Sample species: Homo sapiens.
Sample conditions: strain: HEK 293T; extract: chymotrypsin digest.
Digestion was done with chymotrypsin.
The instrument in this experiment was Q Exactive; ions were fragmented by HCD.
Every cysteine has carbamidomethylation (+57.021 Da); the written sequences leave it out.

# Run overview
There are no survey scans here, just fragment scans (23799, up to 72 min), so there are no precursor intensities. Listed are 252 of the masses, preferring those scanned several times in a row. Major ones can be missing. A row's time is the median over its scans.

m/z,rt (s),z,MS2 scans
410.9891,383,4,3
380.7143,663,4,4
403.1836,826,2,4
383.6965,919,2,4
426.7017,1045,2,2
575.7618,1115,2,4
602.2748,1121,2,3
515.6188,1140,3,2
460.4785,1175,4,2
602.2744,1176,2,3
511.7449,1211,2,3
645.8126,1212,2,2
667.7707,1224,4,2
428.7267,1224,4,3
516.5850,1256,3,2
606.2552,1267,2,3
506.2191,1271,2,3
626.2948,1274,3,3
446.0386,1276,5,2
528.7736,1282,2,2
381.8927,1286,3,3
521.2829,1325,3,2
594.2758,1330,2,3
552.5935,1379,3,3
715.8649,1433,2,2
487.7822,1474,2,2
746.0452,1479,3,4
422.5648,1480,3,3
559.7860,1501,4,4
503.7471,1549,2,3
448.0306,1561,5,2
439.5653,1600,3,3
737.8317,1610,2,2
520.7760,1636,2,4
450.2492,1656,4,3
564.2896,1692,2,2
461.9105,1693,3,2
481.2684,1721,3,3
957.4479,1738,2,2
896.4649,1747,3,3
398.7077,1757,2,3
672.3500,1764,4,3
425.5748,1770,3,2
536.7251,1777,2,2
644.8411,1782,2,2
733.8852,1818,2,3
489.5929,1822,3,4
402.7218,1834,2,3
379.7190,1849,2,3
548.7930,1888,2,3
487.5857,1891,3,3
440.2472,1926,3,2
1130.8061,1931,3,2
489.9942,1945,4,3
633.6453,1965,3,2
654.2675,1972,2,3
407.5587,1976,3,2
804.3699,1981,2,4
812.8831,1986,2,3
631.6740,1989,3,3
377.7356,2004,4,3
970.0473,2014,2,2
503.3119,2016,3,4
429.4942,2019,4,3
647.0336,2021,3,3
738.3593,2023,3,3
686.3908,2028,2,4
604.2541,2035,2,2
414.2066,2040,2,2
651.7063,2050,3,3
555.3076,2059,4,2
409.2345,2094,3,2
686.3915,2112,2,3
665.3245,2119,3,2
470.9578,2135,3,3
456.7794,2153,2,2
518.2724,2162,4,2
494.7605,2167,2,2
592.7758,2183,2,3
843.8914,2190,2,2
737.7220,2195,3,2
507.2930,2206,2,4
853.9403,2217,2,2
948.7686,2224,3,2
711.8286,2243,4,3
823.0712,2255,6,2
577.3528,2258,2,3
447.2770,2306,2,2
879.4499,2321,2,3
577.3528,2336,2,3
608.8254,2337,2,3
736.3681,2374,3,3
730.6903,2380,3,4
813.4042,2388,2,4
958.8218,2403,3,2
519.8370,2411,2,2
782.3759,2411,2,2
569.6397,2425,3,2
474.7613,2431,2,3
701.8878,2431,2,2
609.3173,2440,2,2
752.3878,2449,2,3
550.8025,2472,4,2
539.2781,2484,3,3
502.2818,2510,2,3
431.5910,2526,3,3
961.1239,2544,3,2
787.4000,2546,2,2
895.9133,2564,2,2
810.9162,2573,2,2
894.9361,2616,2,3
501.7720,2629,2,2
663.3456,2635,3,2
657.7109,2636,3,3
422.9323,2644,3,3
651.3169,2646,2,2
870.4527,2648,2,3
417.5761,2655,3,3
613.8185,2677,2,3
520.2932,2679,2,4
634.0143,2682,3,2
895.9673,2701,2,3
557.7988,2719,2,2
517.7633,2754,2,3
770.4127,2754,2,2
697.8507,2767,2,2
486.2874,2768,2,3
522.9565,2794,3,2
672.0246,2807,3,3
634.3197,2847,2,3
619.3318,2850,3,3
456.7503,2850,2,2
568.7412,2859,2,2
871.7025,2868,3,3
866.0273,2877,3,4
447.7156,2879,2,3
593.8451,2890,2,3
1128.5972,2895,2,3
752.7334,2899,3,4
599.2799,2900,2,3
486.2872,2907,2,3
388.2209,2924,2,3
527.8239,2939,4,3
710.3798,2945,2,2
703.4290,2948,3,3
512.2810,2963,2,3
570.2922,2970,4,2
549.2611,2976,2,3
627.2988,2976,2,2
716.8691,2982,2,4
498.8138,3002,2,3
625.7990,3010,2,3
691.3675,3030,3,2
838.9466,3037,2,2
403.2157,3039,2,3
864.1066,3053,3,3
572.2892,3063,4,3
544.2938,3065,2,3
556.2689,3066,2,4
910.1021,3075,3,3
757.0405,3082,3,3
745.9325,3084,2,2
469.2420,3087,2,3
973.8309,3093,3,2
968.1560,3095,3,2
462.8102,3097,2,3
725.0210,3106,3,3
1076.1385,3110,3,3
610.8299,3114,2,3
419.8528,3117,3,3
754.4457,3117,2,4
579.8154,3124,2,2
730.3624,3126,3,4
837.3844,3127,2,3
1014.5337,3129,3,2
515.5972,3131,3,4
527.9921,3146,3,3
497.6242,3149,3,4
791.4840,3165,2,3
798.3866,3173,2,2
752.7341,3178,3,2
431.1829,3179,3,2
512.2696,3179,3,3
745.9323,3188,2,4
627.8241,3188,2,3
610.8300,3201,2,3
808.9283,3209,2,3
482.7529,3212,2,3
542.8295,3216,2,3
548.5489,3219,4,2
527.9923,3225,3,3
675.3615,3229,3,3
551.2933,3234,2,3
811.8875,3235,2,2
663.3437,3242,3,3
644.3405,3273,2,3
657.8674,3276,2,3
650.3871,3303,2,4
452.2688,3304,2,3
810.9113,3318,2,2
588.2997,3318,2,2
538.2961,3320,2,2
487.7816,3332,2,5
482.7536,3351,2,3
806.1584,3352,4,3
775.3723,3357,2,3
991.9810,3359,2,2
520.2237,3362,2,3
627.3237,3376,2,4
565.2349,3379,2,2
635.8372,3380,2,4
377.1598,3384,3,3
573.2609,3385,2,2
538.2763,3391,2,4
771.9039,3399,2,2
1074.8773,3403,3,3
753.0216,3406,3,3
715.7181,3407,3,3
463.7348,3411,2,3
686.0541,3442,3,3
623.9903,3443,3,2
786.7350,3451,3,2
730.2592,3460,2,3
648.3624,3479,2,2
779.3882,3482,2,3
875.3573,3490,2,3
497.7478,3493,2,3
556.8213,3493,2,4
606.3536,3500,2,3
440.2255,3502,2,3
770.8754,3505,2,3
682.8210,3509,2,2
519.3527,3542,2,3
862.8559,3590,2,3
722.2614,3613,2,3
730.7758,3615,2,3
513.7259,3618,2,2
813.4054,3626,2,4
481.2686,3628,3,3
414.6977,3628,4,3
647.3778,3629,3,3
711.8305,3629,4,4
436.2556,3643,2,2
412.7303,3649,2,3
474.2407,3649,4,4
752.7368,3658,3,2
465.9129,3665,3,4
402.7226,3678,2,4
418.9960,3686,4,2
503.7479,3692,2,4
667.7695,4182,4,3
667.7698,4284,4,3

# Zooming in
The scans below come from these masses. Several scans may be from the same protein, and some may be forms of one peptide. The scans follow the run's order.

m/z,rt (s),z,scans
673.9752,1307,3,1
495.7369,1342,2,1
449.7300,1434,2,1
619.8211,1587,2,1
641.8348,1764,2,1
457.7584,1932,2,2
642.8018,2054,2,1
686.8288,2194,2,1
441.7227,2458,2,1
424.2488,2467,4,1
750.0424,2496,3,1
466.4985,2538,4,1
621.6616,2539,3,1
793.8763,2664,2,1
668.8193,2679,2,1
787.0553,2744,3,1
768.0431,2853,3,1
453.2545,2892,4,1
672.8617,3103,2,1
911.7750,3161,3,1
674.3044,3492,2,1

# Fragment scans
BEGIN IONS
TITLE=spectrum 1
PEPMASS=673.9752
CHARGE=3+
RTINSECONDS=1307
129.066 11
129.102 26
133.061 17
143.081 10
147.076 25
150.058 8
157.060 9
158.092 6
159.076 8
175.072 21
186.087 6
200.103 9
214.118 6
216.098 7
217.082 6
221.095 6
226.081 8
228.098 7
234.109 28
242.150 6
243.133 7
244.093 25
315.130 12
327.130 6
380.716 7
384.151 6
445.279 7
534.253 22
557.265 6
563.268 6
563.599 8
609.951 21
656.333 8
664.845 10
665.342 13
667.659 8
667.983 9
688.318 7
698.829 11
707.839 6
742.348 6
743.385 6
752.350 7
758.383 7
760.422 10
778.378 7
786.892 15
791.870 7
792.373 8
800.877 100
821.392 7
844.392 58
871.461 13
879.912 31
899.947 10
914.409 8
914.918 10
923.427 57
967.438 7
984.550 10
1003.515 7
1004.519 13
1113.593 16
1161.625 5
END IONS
Candidates, best first:
1. SSSASPQEQDQDRRKDW, probability 0.99
Annotation:
760.422 → y5
380.716 → y5 2+
1003.515 → y7
688.318 → y10 2+
752.350 → y11 2+
800.877 → y12 2+
844.392 → y13 2+
879.912 → y14 2+
923.427 → y15 2+
175.072 → b2
216.098 → y3-NH3 2+
791.870 → y12-H2O 2+
914.918 → y15-NH3 2+
157.060 → b2-H2O
244.093 → b3-H2O
315.130 → b4-H2O
147.076 → a2
234.109 → a3
159.076 → internal-SA
792.373 → y12-H2O 2+ isotope

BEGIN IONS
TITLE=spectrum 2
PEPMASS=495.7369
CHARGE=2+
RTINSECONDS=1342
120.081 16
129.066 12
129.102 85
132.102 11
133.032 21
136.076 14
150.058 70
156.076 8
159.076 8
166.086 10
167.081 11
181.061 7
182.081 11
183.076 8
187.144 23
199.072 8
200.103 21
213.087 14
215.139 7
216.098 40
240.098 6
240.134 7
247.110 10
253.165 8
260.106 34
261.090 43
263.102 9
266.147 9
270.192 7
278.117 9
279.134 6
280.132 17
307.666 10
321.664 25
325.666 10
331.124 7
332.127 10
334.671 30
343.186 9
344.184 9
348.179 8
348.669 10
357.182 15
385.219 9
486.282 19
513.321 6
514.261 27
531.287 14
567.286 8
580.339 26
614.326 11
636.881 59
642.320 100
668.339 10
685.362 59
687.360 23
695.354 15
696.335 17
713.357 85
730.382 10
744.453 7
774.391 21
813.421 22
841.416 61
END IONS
Candidates, best first:
1. LRDEQAQM, probability 0.99
Annotation:
150.058 → y1
278.117 → y2
270.192 → b2
385.219 → b3
514.261 → b4
642.320 → b5
321.664 → b5 2+
713.357 → b6
357.182 → b6 2+
841.416 → b7
260.106 → y2-H2O
261.090 → y2-NH3
332.127 → y3-NH3
253.165 → b2-NH3
696.335 → b6-NH3
348.179 → b6-H2O 2+
348.669 → b6-NH3 2+
614.326 → a5
685.362 → a6
813.421 → a7

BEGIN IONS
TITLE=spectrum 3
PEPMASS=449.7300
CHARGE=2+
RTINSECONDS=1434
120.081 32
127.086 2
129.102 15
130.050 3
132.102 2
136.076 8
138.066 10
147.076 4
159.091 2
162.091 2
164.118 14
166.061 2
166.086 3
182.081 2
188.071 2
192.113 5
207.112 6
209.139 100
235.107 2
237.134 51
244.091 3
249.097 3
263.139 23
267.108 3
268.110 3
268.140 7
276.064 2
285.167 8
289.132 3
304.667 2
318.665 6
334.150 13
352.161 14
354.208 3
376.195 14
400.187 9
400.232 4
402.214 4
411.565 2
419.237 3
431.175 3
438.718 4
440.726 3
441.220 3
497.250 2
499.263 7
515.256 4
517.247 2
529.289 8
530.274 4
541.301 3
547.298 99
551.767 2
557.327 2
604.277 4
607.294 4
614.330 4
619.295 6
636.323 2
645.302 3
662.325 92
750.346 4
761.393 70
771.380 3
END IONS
Candidates, best first:
1. HVDQRPF, probability 0.99
Annotation:
166.086 → y1
263.139 → y2
419.237 → y3
547.298 → y4
662.325 → y5
761.393 → y6
237.134 → b2
352.161 → b3
636.323 → b5
318.665 → b5 2+
402.214 → y3-NH3
529.289 → y4-H2O
530.274 → y4-NH3
645.302 → y5-NH3
334.150 → b3-H2O
619.295 → b5-NH3
209.139 → a2
440.726 → prec-H2O 2+
441.220 → prec-NH3 2+
244.091 → internal-DQ
285.167 → internal-QR
497.250 → internal-DQRP
499.263 → internal-VDQR
120.081 → Imm-F

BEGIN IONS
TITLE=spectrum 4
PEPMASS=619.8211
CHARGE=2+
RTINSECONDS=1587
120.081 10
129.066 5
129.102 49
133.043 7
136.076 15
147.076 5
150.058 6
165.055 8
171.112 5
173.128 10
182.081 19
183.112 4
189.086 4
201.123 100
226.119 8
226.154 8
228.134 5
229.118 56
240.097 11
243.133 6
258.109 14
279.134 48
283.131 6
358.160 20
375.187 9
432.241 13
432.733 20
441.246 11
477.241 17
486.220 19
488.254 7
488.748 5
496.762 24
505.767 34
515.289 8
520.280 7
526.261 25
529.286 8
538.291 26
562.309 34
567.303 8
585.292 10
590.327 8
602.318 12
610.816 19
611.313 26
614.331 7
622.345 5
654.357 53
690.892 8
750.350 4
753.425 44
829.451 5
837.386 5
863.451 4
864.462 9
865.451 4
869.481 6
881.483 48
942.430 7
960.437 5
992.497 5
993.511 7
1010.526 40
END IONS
Candidates, best first:
1. DLEQVKRSTY, probability 0.99
Annotation:
182.081 → y1
283.131 → y2
526.261 → y4
654.357 → y5
753.425 → y6
881.483 → y7
441.246 → y7 2+
1010.526 → y8
505.767 → y8 2+
562.309 → y9 2+
229.118 → b2
358.160 → b3
486.220 → b4
585.292 → b5
869.481 → b7
529.286 → b9 2+
864.462 → y7-NH3
432.241 → y7-H2O 2+
432.733 → y7-NH3 2+
496.762 → y8-H2O 2+
520.280 → b9-H2O 2+
201.123 → a2
610.816 → prec-H2O 2+
611.313 → prec-NH3 2+
189.086 → internal-ST
228.134 → internal-QV
240.097 → internal-EQ-H2O
243.133 → internal-LE
258.109 → internal-EQ
136.076 → Imm-Y

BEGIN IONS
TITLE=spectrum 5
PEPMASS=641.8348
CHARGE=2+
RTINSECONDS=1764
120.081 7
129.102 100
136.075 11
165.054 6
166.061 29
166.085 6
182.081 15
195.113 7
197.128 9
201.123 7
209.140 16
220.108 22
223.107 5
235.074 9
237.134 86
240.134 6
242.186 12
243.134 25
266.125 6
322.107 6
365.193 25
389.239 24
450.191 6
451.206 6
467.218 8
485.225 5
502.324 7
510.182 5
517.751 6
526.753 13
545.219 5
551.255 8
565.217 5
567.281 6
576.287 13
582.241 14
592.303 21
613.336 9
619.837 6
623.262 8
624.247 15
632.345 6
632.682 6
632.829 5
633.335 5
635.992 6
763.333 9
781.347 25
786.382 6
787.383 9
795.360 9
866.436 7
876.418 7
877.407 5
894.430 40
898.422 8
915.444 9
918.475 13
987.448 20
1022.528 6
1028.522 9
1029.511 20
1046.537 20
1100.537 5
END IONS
Candidates, best first:
1. VHQGETELKEL, probability 0.99
Annotation:
389.239 → y3
502.324 → y4
918.475 → y8
1046.537 → y9
592.303 → y10 2+
237.134 → b2
365.193 → b3
551.255 → b5
781.347 → b7
894.430 → b8
1022.528 → b9
576.287 → b10 2+
243.134 → y2-H2O
1028.522 → y9-H2O
1029.511 → y9-NH3
763.333 → b7-H2O
876.418 → b8-H2O
877.407 → b8-NH3
567.281 → b10-H2O 2+
209.140 → a2
866.436 → a8
632.829 → prec-H2O 2+
242.186 → internal-LK
266.125 → internal-HQ
633.335 → prec-H2O 2+ isotope

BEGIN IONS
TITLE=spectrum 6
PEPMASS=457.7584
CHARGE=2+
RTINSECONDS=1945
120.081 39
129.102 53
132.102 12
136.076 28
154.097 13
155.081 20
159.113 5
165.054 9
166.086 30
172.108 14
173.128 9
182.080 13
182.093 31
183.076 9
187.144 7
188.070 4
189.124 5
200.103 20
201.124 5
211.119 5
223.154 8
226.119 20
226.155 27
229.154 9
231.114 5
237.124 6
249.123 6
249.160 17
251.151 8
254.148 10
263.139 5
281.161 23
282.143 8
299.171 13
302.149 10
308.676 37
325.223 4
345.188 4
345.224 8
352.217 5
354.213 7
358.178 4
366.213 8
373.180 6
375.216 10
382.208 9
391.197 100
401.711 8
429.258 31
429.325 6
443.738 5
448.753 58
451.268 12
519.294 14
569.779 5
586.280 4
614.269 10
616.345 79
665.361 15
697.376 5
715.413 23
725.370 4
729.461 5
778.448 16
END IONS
Candidates, best first:
1. QAVPKPGAF, probability 0.99
Annotation:
166.086 → y1
237.124 → y2
391.197 → y4
519.294 → y5
616.345 → y6
308.676 → y6 2+
715.413 → y7
200.103 → b2
299.171 → b3
375.216 → b8 2+
182.093 → b2-H2O
183.076 → b2-NH3
281.161 → b3-H2O
282.143 → b3-NH3
254.148 → b5-NH3 2+
366.213 → b8-H2O 2+
172.108 → a2
448.753 → prec-H2O 2+
155.081 → internal-PG
226.119 → internal-PGA
226.155 → internal-PK
325.223 → internal-VPK
354.213 → internal-KPGA
451.268 → internal-PKPGA
120.081 → Imm-F

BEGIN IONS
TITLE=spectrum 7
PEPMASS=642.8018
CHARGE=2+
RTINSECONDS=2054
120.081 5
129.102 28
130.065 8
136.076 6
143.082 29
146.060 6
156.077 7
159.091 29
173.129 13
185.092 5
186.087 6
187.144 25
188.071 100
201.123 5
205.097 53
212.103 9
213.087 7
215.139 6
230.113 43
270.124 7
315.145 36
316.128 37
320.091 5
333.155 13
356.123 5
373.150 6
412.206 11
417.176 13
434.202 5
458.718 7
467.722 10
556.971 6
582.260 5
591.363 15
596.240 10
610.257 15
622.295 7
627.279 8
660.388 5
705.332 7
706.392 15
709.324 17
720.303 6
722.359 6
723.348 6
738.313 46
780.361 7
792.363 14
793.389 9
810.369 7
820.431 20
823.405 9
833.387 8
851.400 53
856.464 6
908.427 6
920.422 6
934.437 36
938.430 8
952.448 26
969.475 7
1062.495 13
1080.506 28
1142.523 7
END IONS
Candidates, best first:
1. AASGADHQITQW, probability 0.99
Annotation:
205.097 → y1
333.155 → y2
434.202 → y3
1142.523 → y10
143.082 → b2
230.113 → b3
610.257 → b7
738.313 → b8
851.400 → b9
952.448 → b10
1080.506 → b11
315.145 → y2-H2O
316.128 → y2-NH3
417.176 → y3-NH3
212.103 → b3-H2O
720.303 → b8-H2O
833.387 → b9-H2O
934.437 → b10-H2O
467.722 → b10-H2O 2+
1062.495 → b11-H2O
582.260 → a7
823.405 → a9
187.144 → internal-IT-CO
215.139 → internal-IT
159.091 → Imm-W
Looks chimeric with: KHTGPNSPDTANDGFVRL (3+, m/z 642.65): y5 591.363, y6 706.392, b7 722.359, y7 820.431

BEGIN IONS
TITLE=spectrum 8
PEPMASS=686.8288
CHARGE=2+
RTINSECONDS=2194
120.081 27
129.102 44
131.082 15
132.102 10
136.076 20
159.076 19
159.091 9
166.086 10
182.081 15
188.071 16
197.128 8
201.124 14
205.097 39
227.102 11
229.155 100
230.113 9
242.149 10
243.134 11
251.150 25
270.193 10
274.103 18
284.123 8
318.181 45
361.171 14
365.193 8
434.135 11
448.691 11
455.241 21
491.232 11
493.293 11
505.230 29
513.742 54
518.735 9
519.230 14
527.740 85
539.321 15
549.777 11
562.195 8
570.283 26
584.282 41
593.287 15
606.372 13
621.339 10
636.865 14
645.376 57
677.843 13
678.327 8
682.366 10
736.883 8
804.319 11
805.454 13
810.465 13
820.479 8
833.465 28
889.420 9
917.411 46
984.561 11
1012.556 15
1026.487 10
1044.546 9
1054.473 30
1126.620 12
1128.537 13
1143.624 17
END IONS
Candidates, best first:
1. TGDCQKNIHLW via the M+1 peak, probability 0.99
Annotation:
205.097 → y1
318.181 → y2
455.241 → y3
682.366 → y5
810.465 → y6
549.777 → y8 2+
159.076 → b2
274.103 → b3
434.135 → b4
562.195 → b5
917.411 → b8
1054.473 → b9
527.740 → b9 2+
584.282 → b10 2+
518.735 → b9-H2O 2+
519.230 → b9-NH3 2+
131.082 → a2
889.420 → a8
365.193 → internal-NIH
159.091 → Imm-W

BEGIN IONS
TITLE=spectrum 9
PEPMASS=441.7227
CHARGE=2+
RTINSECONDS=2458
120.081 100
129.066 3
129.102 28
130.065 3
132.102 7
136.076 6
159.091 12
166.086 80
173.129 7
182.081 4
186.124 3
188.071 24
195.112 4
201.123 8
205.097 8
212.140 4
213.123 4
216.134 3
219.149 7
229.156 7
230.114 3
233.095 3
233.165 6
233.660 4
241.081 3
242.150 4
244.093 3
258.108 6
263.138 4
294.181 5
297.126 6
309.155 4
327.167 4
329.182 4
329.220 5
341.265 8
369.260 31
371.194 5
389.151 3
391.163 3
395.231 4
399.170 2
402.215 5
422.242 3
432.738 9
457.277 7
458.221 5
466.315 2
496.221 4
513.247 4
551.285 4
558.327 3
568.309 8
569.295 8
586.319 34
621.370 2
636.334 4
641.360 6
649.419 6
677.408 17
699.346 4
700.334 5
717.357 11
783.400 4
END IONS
Candidates, best first:
1. KSLQEMF, probability 0.85
Annotation:
166.086 → y1
297.126 → y2
216.134 → b2
329.220 → b3
457.277 → b4
586.319 → b5
717.357 → b6
568.309 → b5-H2O
569.295 → b5-NH3
699.346 → b6-H2O
700.334 → b6-NH3
558.327 → a5
173.129 → internal-SL-CO
201.123 → internal-SL
230.114 → internal-QE-CO
242.150 → internal-LQ
258.108 → internal-QE
329.182 → internal-SLQ
371.194 → internal-LQE
389.151 → internal-QEM
458.221 → internal-SLQE
120.081 → Imm-F

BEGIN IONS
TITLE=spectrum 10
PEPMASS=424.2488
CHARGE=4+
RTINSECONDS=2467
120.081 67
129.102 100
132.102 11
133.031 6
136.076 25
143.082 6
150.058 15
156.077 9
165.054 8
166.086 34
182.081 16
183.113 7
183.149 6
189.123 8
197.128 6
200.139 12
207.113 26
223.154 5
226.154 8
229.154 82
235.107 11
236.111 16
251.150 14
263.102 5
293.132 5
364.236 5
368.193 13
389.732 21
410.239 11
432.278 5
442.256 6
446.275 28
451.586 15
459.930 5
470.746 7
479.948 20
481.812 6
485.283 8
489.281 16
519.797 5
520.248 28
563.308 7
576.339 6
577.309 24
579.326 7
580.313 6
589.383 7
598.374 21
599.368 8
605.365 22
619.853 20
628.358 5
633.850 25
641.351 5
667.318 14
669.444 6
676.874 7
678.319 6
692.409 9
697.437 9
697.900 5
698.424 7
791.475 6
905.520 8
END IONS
Candidates, best first:
1. AKDGRVSYPKLHLPL, probability 0.50
Annotation:
132.102 → y1
229.154 → y2
200.139 → b2
676.874 → b12 2+
451.586 → b12 3+
489.281 → b13 3+
183.113 → b2-NH3
136.076 → Imm-Y

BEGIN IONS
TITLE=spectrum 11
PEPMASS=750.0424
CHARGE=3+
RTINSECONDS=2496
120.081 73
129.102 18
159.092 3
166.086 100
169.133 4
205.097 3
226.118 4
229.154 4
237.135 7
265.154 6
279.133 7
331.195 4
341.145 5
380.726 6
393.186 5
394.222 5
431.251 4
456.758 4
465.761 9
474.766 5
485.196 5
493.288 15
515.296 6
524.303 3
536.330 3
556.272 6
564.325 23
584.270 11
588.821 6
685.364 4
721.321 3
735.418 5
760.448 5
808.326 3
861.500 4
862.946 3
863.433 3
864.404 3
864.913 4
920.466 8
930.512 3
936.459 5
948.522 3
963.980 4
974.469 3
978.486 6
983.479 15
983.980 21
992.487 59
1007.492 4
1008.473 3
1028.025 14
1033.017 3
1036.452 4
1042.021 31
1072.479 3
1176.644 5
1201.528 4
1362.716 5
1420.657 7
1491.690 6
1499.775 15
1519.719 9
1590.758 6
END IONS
Candidates, best first:
1. KQHVAPVTSVEWHPQDSGVF, probability 0.99
Annotation:
166.086 → y1
265.154 → y2
1072.479 → y9
1201.528 → y10
394.222 → b3
493.288 → b4
564.325 → b5
331.195 → b6 2+
760.448 → b7
380.726 → b7 2+
861.500 → b8
431.251 → b8 2+
948.522 → b9
474.766 → b9 2+
524.303 → b10 2+
1176.644 → b11
588.821 → b11 2+
1362.716 → b12
1499.775 → b13
862.946 → b15 2+
920.466 → b16 2+
963.980 → b17 2+
992.487 → b18 2+
1042.021 → b19 2+
120.081 → b2-H2O 2+
930.512 → b9-H2O
465.761 → b9-H2O 2+
515.296 → b10-H2O 2+
983.479 → b18-H2O 2+
983.980 → b18-NH3 2+
1033.017 → b19-H2O 2+
536.330 → a5
226.118 → internal-PQ
237.135 → internal-HV
341.145 → internal-PQD
485.196 → internal-PQDSG
584.270 → internal-PQDSGV
159.092 → Imm-W

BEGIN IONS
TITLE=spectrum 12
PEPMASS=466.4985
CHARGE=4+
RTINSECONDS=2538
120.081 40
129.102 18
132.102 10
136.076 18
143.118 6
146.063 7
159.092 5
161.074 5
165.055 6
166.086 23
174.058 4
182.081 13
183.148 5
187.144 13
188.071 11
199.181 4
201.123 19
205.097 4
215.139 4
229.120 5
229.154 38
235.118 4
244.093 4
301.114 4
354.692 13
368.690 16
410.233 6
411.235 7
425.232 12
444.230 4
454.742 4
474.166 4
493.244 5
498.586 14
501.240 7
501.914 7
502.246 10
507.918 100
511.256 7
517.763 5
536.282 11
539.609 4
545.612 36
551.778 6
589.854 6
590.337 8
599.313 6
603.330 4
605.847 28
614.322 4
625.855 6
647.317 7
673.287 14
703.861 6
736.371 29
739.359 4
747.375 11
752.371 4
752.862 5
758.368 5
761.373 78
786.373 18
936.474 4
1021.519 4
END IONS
Candidates, best first:
1. DIVRDHLGDNRTELPL, probability 0.99
Annotation:
132.102 → y1
229.154 → y2
229.120 → b2
599.313 → b5
736.371 → b6
368.690 → b6 2+
425.232 → b7 2+
511.256 → b9 2+
761.373 → b13 2+
507.918 → b13 3+
545.612 → b14 3+
502.246 → b9-H2O 2+
752.371 → b13-H2O 2+
752.862 → b13-NH3 2+
201.123 → a2
501.240 → internal-NRTE

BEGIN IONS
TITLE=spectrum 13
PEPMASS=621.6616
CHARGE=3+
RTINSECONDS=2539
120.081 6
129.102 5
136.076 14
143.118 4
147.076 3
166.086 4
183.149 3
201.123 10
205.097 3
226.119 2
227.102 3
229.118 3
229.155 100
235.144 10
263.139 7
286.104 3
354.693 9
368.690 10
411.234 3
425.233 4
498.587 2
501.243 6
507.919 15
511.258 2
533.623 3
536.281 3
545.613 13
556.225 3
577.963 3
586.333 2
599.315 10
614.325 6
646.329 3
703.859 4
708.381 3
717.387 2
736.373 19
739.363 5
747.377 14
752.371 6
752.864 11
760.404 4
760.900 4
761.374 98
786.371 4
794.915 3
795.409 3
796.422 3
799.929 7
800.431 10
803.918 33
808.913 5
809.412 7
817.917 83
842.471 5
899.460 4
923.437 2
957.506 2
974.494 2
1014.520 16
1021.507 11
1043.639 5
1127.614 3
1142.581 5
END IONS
The same neutral mass as scan 12, in a different charge state and at about the same time. Recurring here: scan 12's b2, b5, b6, b6 2+, b7 2+, b9 2+, b13 2+ and y2.
Candidates, best first:
1. DIVRDHLGDNRTELPL, probability 0.99
Annotation:
229.155 → y2
842.471 → y7
957.506 → y8
1014.520 → y9
1127.614 → y10
229.118 → b2
599.315 → b5
736.373 → b6
368.690 → b6 2+
425.233 → b7 2+
1021.507 → b9
511.258 → b9 2+
646.329 → b11 2+
761.374 → b13 2+
817.917 → b14 2+
752.371 → b13-H2O 2+
752.864 → b13-NH3 2+
808.913 → b14-H2O 2+
201.123 → a2
708.381 → a6
501.243 → internal-NRTE
809.412 → b14-H2O 2+ isotope

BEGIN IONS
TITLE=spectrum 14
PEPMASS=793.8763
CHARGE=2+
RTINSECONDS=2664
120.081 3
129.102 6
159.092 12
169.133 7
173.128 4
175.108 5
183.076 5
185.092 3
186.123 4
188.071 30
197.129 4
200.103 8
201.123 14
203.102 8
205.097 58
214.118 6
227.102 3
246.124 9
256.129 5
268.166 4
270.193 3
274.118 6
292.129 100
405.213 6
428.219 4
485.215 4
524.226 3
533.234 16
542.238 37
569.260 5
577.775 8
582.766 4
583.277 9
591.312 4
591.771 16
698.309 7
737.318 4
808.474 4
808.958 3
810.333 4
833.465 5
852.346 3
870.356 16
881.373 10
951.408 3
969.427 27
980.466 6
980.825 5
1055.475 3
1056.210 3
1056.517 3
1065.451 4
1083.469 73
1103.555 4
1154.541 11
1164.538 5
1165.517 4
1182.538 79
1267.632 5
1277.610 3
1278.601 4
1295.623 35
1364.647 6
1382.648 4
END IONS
Candidates, best first:
1. TTATAHDGDVNVISW, probability 0.99
Annotation:
205.097 → y1
292.129 → y2
405.213 → y3
203.102 → b2
583.277 → b6
698.309 → b7
870.356 → b9
969.427 → b10
485.215 → b10 2+
1083.469 → b11
542.238 → b11 2+
1182.538 → b12
591.771 → b12 2+
1295.623 → b13
1382.648 → b14
274.118 → y2-H2O
185.092 → b2-H2O
256.129 → b3-H2O
737.318 → b8-H2O
852.346 → b9-H2O
951.408 → b10-H2O
1065.451 → b11-H2O
533.234 → b11-H2O 2+
1165.517 → b12-NH3
582.766 → b12-H2O 2+
1277.610 → b13-H2O
1278.601 → b13-NH3
1364.647 → b14-H2O
175.108 → a2
1055.475 → a11
1154.541 → a12
1267.632 → a13
173.128 → internal-IS-CO
186.123 → internal-VN-CO
201.123 → internal-IS
214.118 → internal-VN
159.092 → Imm-W

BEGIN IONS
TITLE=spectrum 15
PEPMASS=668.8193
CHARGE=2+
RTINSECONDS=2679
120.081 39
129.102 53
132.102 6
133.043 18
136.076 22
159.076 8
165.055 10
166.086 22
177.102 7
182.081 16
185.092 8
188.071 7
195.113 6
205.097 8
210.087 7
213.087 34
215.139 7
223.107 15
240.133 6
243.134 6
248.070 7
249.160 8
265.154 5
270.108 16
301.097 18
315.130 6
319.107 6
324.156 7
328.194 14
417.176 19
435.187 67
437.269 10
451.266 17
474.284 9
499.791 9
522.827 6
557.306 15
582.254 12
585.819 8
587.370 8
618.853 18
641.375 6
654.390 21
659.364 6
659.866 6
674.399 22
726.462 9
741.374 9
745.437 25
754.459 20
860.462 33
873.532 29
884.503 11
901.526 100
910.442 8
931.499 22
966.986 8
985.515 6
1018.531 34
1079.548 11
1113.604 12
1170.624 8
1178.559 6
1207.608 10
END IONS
Candidates, best first:
1. ASCSADASIRIW, probability 0.99
Annotation:
205.097 → y1
474.284 → y3
587.370 → y4
674.399 → y5
745.437 → y6
860.462 → y7
931.499 → y8
1018.531 → y9
1178.559 → y10
159.076 → b2
319.107 → b3
301.097 → b3-H2O
133.043 → Imm-C(cam)

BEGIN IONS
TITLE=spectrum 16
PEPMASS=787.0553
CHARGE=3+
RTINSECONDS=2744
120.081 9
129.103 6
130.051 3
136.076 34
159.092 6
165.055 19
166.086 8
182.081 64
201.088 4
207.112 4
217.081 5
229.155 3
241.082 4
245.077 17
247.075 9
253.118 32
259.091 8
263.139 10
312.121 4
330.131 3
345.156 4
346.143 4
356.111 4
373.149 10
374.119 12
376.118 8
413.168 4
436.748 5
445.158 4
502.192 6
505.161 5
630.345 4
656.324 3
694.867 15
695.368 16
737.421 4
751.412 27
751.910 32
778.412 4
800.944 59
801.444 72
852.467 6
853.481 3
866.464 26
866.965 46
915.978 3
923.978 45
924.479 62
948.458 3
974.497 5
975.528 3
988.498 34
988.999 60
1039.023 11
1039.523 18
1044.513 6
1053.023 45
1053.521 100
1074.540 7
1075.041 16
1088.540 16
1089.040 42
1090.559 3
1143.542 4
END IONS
Candidates, best first:
1. LPGRGPPLREGEELVMDEEAY via the M+2 peak, probability 0.90
Annotation:
182.081 → y1
253.118 → y2
630.345 → b12 2+
694.867 → b13 2+
751.412 → b14 2+
800.944 → b15 2+
866.464 → b16 2+
923.978 → b17 2+
988.498 → b18 2+
1053.023 → b19 2+
1088.540 → b20 2+
1044.513 → b19-NH3 2+
312.121 → internal-EEA-H2O
330.131 → internal-EEA
346.143 → internal-VMD
356.111 → internal-DEE-H2O
374.119 → internal-DEE
376.118 → internal-MDE
445.158 → internal-EGEE
505.161 → internal-MDEE
136.076 → Imm-Y
695.368 → b13 2+ isotope
751.910 → b14 2+ isotope
801.444 → b15 2+ isotope
866.965 → b16 2+ isotope
924.479 → b17 2+ isotope
988.999 → b18 2+ isotope
1053.521 → b19 2+ isotope
1089.040 → b20 2+ isotope

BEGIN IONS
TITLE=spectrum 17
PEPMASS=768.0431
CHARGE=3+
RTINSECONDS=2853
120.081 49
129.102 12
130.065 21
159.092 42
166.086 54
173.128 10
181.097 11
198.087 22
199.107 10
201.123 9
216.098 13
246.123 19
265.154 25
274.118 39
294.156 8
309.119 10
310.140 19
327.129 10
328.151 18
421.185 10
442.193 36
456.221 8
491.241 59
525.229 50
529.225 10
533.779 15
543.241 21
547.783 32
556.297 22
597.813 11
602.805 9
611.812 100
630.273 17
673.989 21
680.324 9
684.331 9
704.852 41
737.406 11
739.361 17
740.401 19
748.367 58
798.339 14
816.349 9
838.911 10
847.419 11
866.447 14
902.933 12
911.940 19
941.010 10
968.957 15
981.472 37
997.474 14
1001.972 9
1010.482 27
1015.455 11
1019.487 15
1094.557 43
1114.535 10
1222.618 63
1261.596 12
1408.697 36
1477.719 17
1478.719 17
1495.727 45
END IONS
Candidates, best first:
1. VGHTRSVEDLQWSPTENTVF, probability 0.99
Annotation:
166.086 → y1
265.154 → y2
294.156 → b3
737.406 → b7
866.447 → b8
981.472 → b9
491.241 → b9 2+
1094.557 → b10
547.783 → b10 2+
1222.618 → b11
611.812 → b11 2+
1408.697 → b12
704.852 → b12 2+
1495.727 → b13
748.367 → b13 2+
847.419 → b15 2+
911.940 → b16 2+
968.957 → b17 2+
1019.487 → b18 2+
602.805 → b11-H2O 2+
1477.719 → b13-H2O
739.361 → b13-H2O 2+
838.911 → b15-NH3 2+
902.933 → b16-H2O 2+
1010.482 → b18-H2O 2+
129.102 → a2
173.128 → internal-TV-CO
181.097 → internal-PT-H2O
198.087 → internal-NT-H2O
199.107 → internal-PT
201.123 → internal-TV
216.098 → internal-NT
246.123 → internal-WS-CO
274.118 → internal-WS
310.140 → internal-PTE-H2O
328.151 → internal-PTE
442.193 → internal-PTEN
543.241 → internal-PTENT
120.081 → Imm-F
159.092 → Imm-W
1478.719 → b13-H2O isotope

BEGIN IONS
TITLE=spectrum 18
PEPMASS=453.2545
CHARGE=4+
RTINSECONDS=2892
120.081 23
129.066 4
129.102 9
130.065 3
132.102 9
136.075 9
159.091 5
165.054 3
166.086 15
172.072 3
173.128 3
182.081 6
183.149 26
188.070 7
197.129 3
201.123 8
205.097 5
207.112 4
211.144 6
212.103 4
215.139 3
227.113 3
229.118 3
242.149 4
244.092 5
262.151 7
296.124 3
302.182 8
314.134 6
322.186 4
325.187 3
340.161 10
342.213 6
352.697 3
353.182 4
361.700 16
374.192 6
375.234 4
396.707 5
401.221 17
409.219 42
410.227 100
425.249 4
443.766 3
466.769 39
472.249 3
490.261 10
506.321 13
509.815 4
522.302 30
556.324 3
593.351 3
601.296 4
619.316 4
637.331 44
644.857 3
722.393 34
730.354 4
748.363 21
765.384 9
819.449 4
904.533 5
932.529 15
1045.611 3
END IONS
Candidates, best first:
1. VRLHSEPILQDLSRF, probability 0.99
Annotation:
166.086 → y1
322.186 → y2
409.219 → y3
522.302 → y4
637.331 → y5
765.384 → y6
506.321 → b4
593.351 → b5
722.393 → b6
361.700 → b6 2+
819.449 → b7
410.227 → b7 2+
932.529 → b8
466.769 → b8 2+
1045.611 → b9
644.857 → b11 2+
619.316 → y5-H2O
748.363 → y6-NH3
374.192 → y6-H2O 2+
120.081 → b2-NH3 2+
352.697 → b6-H2O 2+
401.221 → b7-H2O 2+
904.533 → a8
173.128 → internal-LS-CO
183.149 → internal-PI-CO
201.123 → internal-LS
211.144 → internal-PI
229.118 → internal-DL
242.149 → internal-LQ
244.092 → internal-QD
296.124 → internal-SEP-H2O
314.134 → internal-SEP
472.249 → internal-DLSR

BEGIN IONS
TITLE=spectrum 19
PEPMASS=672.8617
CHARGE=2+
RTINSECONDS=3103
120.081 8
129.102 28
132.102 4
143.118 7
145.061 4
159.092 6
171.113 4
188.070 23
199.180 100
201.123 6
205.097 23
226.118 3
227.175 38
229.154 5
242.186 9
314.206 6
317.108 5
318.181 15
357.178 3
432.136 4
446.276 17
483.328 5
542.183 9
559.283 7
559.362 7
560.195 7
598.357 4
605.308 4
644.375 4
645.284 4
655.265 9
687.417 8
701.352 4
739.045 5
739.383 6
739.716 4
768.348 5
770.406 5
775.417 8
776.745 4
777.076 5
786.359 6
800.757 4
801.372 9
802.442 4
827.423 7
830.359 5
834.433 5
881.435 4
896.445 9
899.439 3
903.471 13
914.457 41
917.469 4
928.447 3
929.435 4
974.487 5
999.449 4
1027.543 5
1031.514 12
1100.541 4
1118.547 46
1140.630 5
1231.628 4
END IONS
Candidates, best first:
1. LLSGGDDGALKIW, probability 0.99
Annotation:
205.097 → y1
318.181 → y2
446.276 → y3
559.362 → y4
687.417 → y6
802.442 → y7
917.469 → y8
974.487 → y9
1031.514 → y10
1118.547 → y11
1231.628 → y12
227.175 → b2
314.206 → b3
786.359 → b9
899.439 → b10
1027.543 → b11
1140.630 → b12
1100.541 → y11-H2O
768.348 → b9-H2O
881.435 → b10-H2O
199.180 → a2
145.061 → internal-SG
201.123 → internal-LS
242.186 → internal-LK
317.108 → internal-SGGD
357.178 → internal-DGAL
159.092 → Imm-W

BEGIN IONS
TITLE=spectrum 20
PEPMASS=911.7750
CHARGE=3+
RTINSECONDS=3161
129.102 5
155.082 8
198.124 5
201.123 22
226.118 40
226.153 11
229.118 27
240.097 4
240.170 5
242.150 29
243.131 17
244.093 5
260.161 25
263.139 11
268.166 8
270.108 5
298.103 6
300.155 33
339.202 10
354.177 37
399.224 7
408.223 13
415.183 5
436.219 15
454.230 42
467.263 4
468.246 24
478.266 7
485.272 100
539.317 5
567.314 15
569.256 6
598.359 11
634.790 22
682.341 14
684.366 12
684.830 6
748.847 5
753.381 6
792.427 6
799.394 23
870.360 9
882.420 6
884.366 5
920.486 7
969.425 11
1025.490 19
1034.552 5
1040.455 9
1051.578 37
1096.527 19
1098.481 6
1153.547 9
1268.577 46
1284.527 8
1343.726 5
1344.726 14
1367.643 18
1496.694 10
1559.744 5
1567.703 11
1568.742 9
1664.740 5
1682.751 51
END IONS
Candidates, best first:
1. DLAVERDPEAGDVEADPGLADLPQQL, probability 0.99
Annotation:
260.161 → y2
485.272 → y4
598.359 → y5
1051.578 → y10
229.118 → b2
300.155 → b3
399.224 → b4
684.366 → b6
799.394 → b7
1025.490 → b9
1096.527 → b10
1153.547 → b11
1268.577 → b12
634.790 → b12 2+
1367.643 → b13
1496.694 → b14
748.847 → b14 2+
1682.751 → b16
242.150 → y2-H2O
243.131 → y2-NH3
467.263 → y4-H2O
468.246 → y4-NH3
1034.552 → y10-NH3
1664.740 → b16-H2O
201.123 → a2
155.082 → internal-PG
198.124 → internal-PQ-CO
226.118 → internal-PQ
244.093 → internal-AGD
268.166 → internal-PGL
270.108 → internal-DPG
339.202 → internal-LPQ
354.177 → internal-PQQ
415.183 → internal-DVEA
454.230 → internal-DLPQ
567.314 → internal-PGLADL
569.256 → internal-PEAGDV

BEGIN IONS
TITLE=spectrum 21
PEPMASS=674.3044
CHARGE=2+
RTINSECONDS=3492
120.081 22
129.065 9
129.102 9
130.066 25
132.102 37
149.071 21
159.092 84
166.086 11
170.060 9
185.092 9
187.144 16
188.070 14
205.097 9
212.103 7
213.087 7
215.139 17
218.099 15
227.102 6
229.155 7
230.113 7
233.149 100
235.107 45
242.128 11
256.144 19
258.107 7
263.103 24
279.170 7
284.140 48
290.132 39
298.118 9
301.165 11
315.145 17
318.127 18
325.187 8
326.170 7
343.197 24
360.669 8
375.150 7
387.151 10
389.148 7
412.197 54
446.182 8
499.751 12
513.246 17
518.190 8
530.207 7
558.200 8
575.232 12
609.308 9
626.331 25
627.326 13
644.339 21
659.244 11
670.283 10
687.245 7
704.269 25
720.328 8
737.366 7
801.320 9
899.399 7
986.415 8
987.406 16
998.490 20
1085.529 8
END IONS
Candidates, best first:
1. WMGAEEPWQTL, probability 0.99
Annotation:
132.102 → y1
233.149 → y2
644.339 → y5
318.127 → b2
375.150 → b3
446.182 → b4
575.232 → b5
704.269 → b6
801.320 → b7
987.406 → b8
215.139 → y2-H2O
343.197 → y3-H2O
626.331 → y5-H2O
290.132 → a2
129.065 → internal-GA
212.103 → internal-QT-H2O
227.102 → internal-EP
230.113 → internal-QT
256.144 → internal-PW-CO
258.107 → internal-GAE
284.140 → internal-PW
315.145 → internal-WQ
387.151 → internal-GAEE
389.148 → internal-MGAE
412.197 → internal-PWQ
513.246 → internal-PWQT
159.092 → Imm-W

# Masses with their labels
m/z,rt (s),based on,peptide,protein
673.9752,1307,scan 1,SSSASPQEQDQDRRKDW,POLRMT
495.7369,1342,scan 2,LRDEQAQM,GRWD1
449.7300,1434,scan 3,HVDQRPF,GRWD1
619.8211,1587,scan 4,DLEQVKRSTY,POLRMT
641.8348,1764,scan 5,VHQGETELKEL,GRWD1
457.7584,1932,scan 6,QAVPKPGAF,POLRMT
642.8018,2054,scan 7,AASGADHQITQW,GRWD1
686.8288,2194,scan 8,TGDCQKNIHLW via the M+1 peak,GRWD1
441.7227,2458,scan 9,KSLQEMF,POLRMT
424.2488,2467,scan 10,AKDGRVSYPKLHLPL (uncertain),"POLRMT, if the peptide is right"
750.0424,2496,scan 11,KQHVAPVTSVEWHPQDSGVF,GRWD1
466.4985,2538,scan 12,DIVRDHLGDNRTELPL,GRWD1
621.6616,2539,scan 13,DIVRDHLGDNRTELPL,GRWD1
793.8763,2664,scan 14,TTATAHDGDVNVISW,GRWD1
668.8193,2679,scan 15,ASCSADASIRIW,GRWD1
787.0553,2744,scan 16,LPGRGPPLREGEELVMDEEAY via the M+2 peak,GRWD1
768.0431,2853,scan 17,VGHTRSVEDLQWSPTENTVF,GRWD1
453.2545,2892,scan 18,VRLHSEPILQDLSRF,POLRMT
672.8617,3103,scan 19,LLSGGDDGALKIW,GRWD1
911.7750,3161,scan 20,DLAVERDPEAGDVEADPGLADLPQQL,GRWD1
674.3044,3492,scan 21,WMGAEEPWQTL,POLRMT

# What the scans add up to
- Scans 1, 4, 6, 9, 18 and 21: 6 peptides of DNA-directed RNA polymerase, mitochondrial (POLRMT, O00411). These scans cover residues 41-57, 885-895, 1038-1044, 1172-1186 and 1209-1227 of its 1230 residues. Scan 10 may belong here too.
- Scans 2, 3, 5, 7, 8, 11, 12, 13, 14, 15, 16, 17, 19 and 20: 13 peptides of Glutamate-rich WD repeat-containing protein 1 (GRWD1, Q9BQ67). These scans cover residues 34-54, 70-85, 197-204, 232-242, 251-289, 302-316, 323-335, 350-407 and 410-420 of its 446 residues.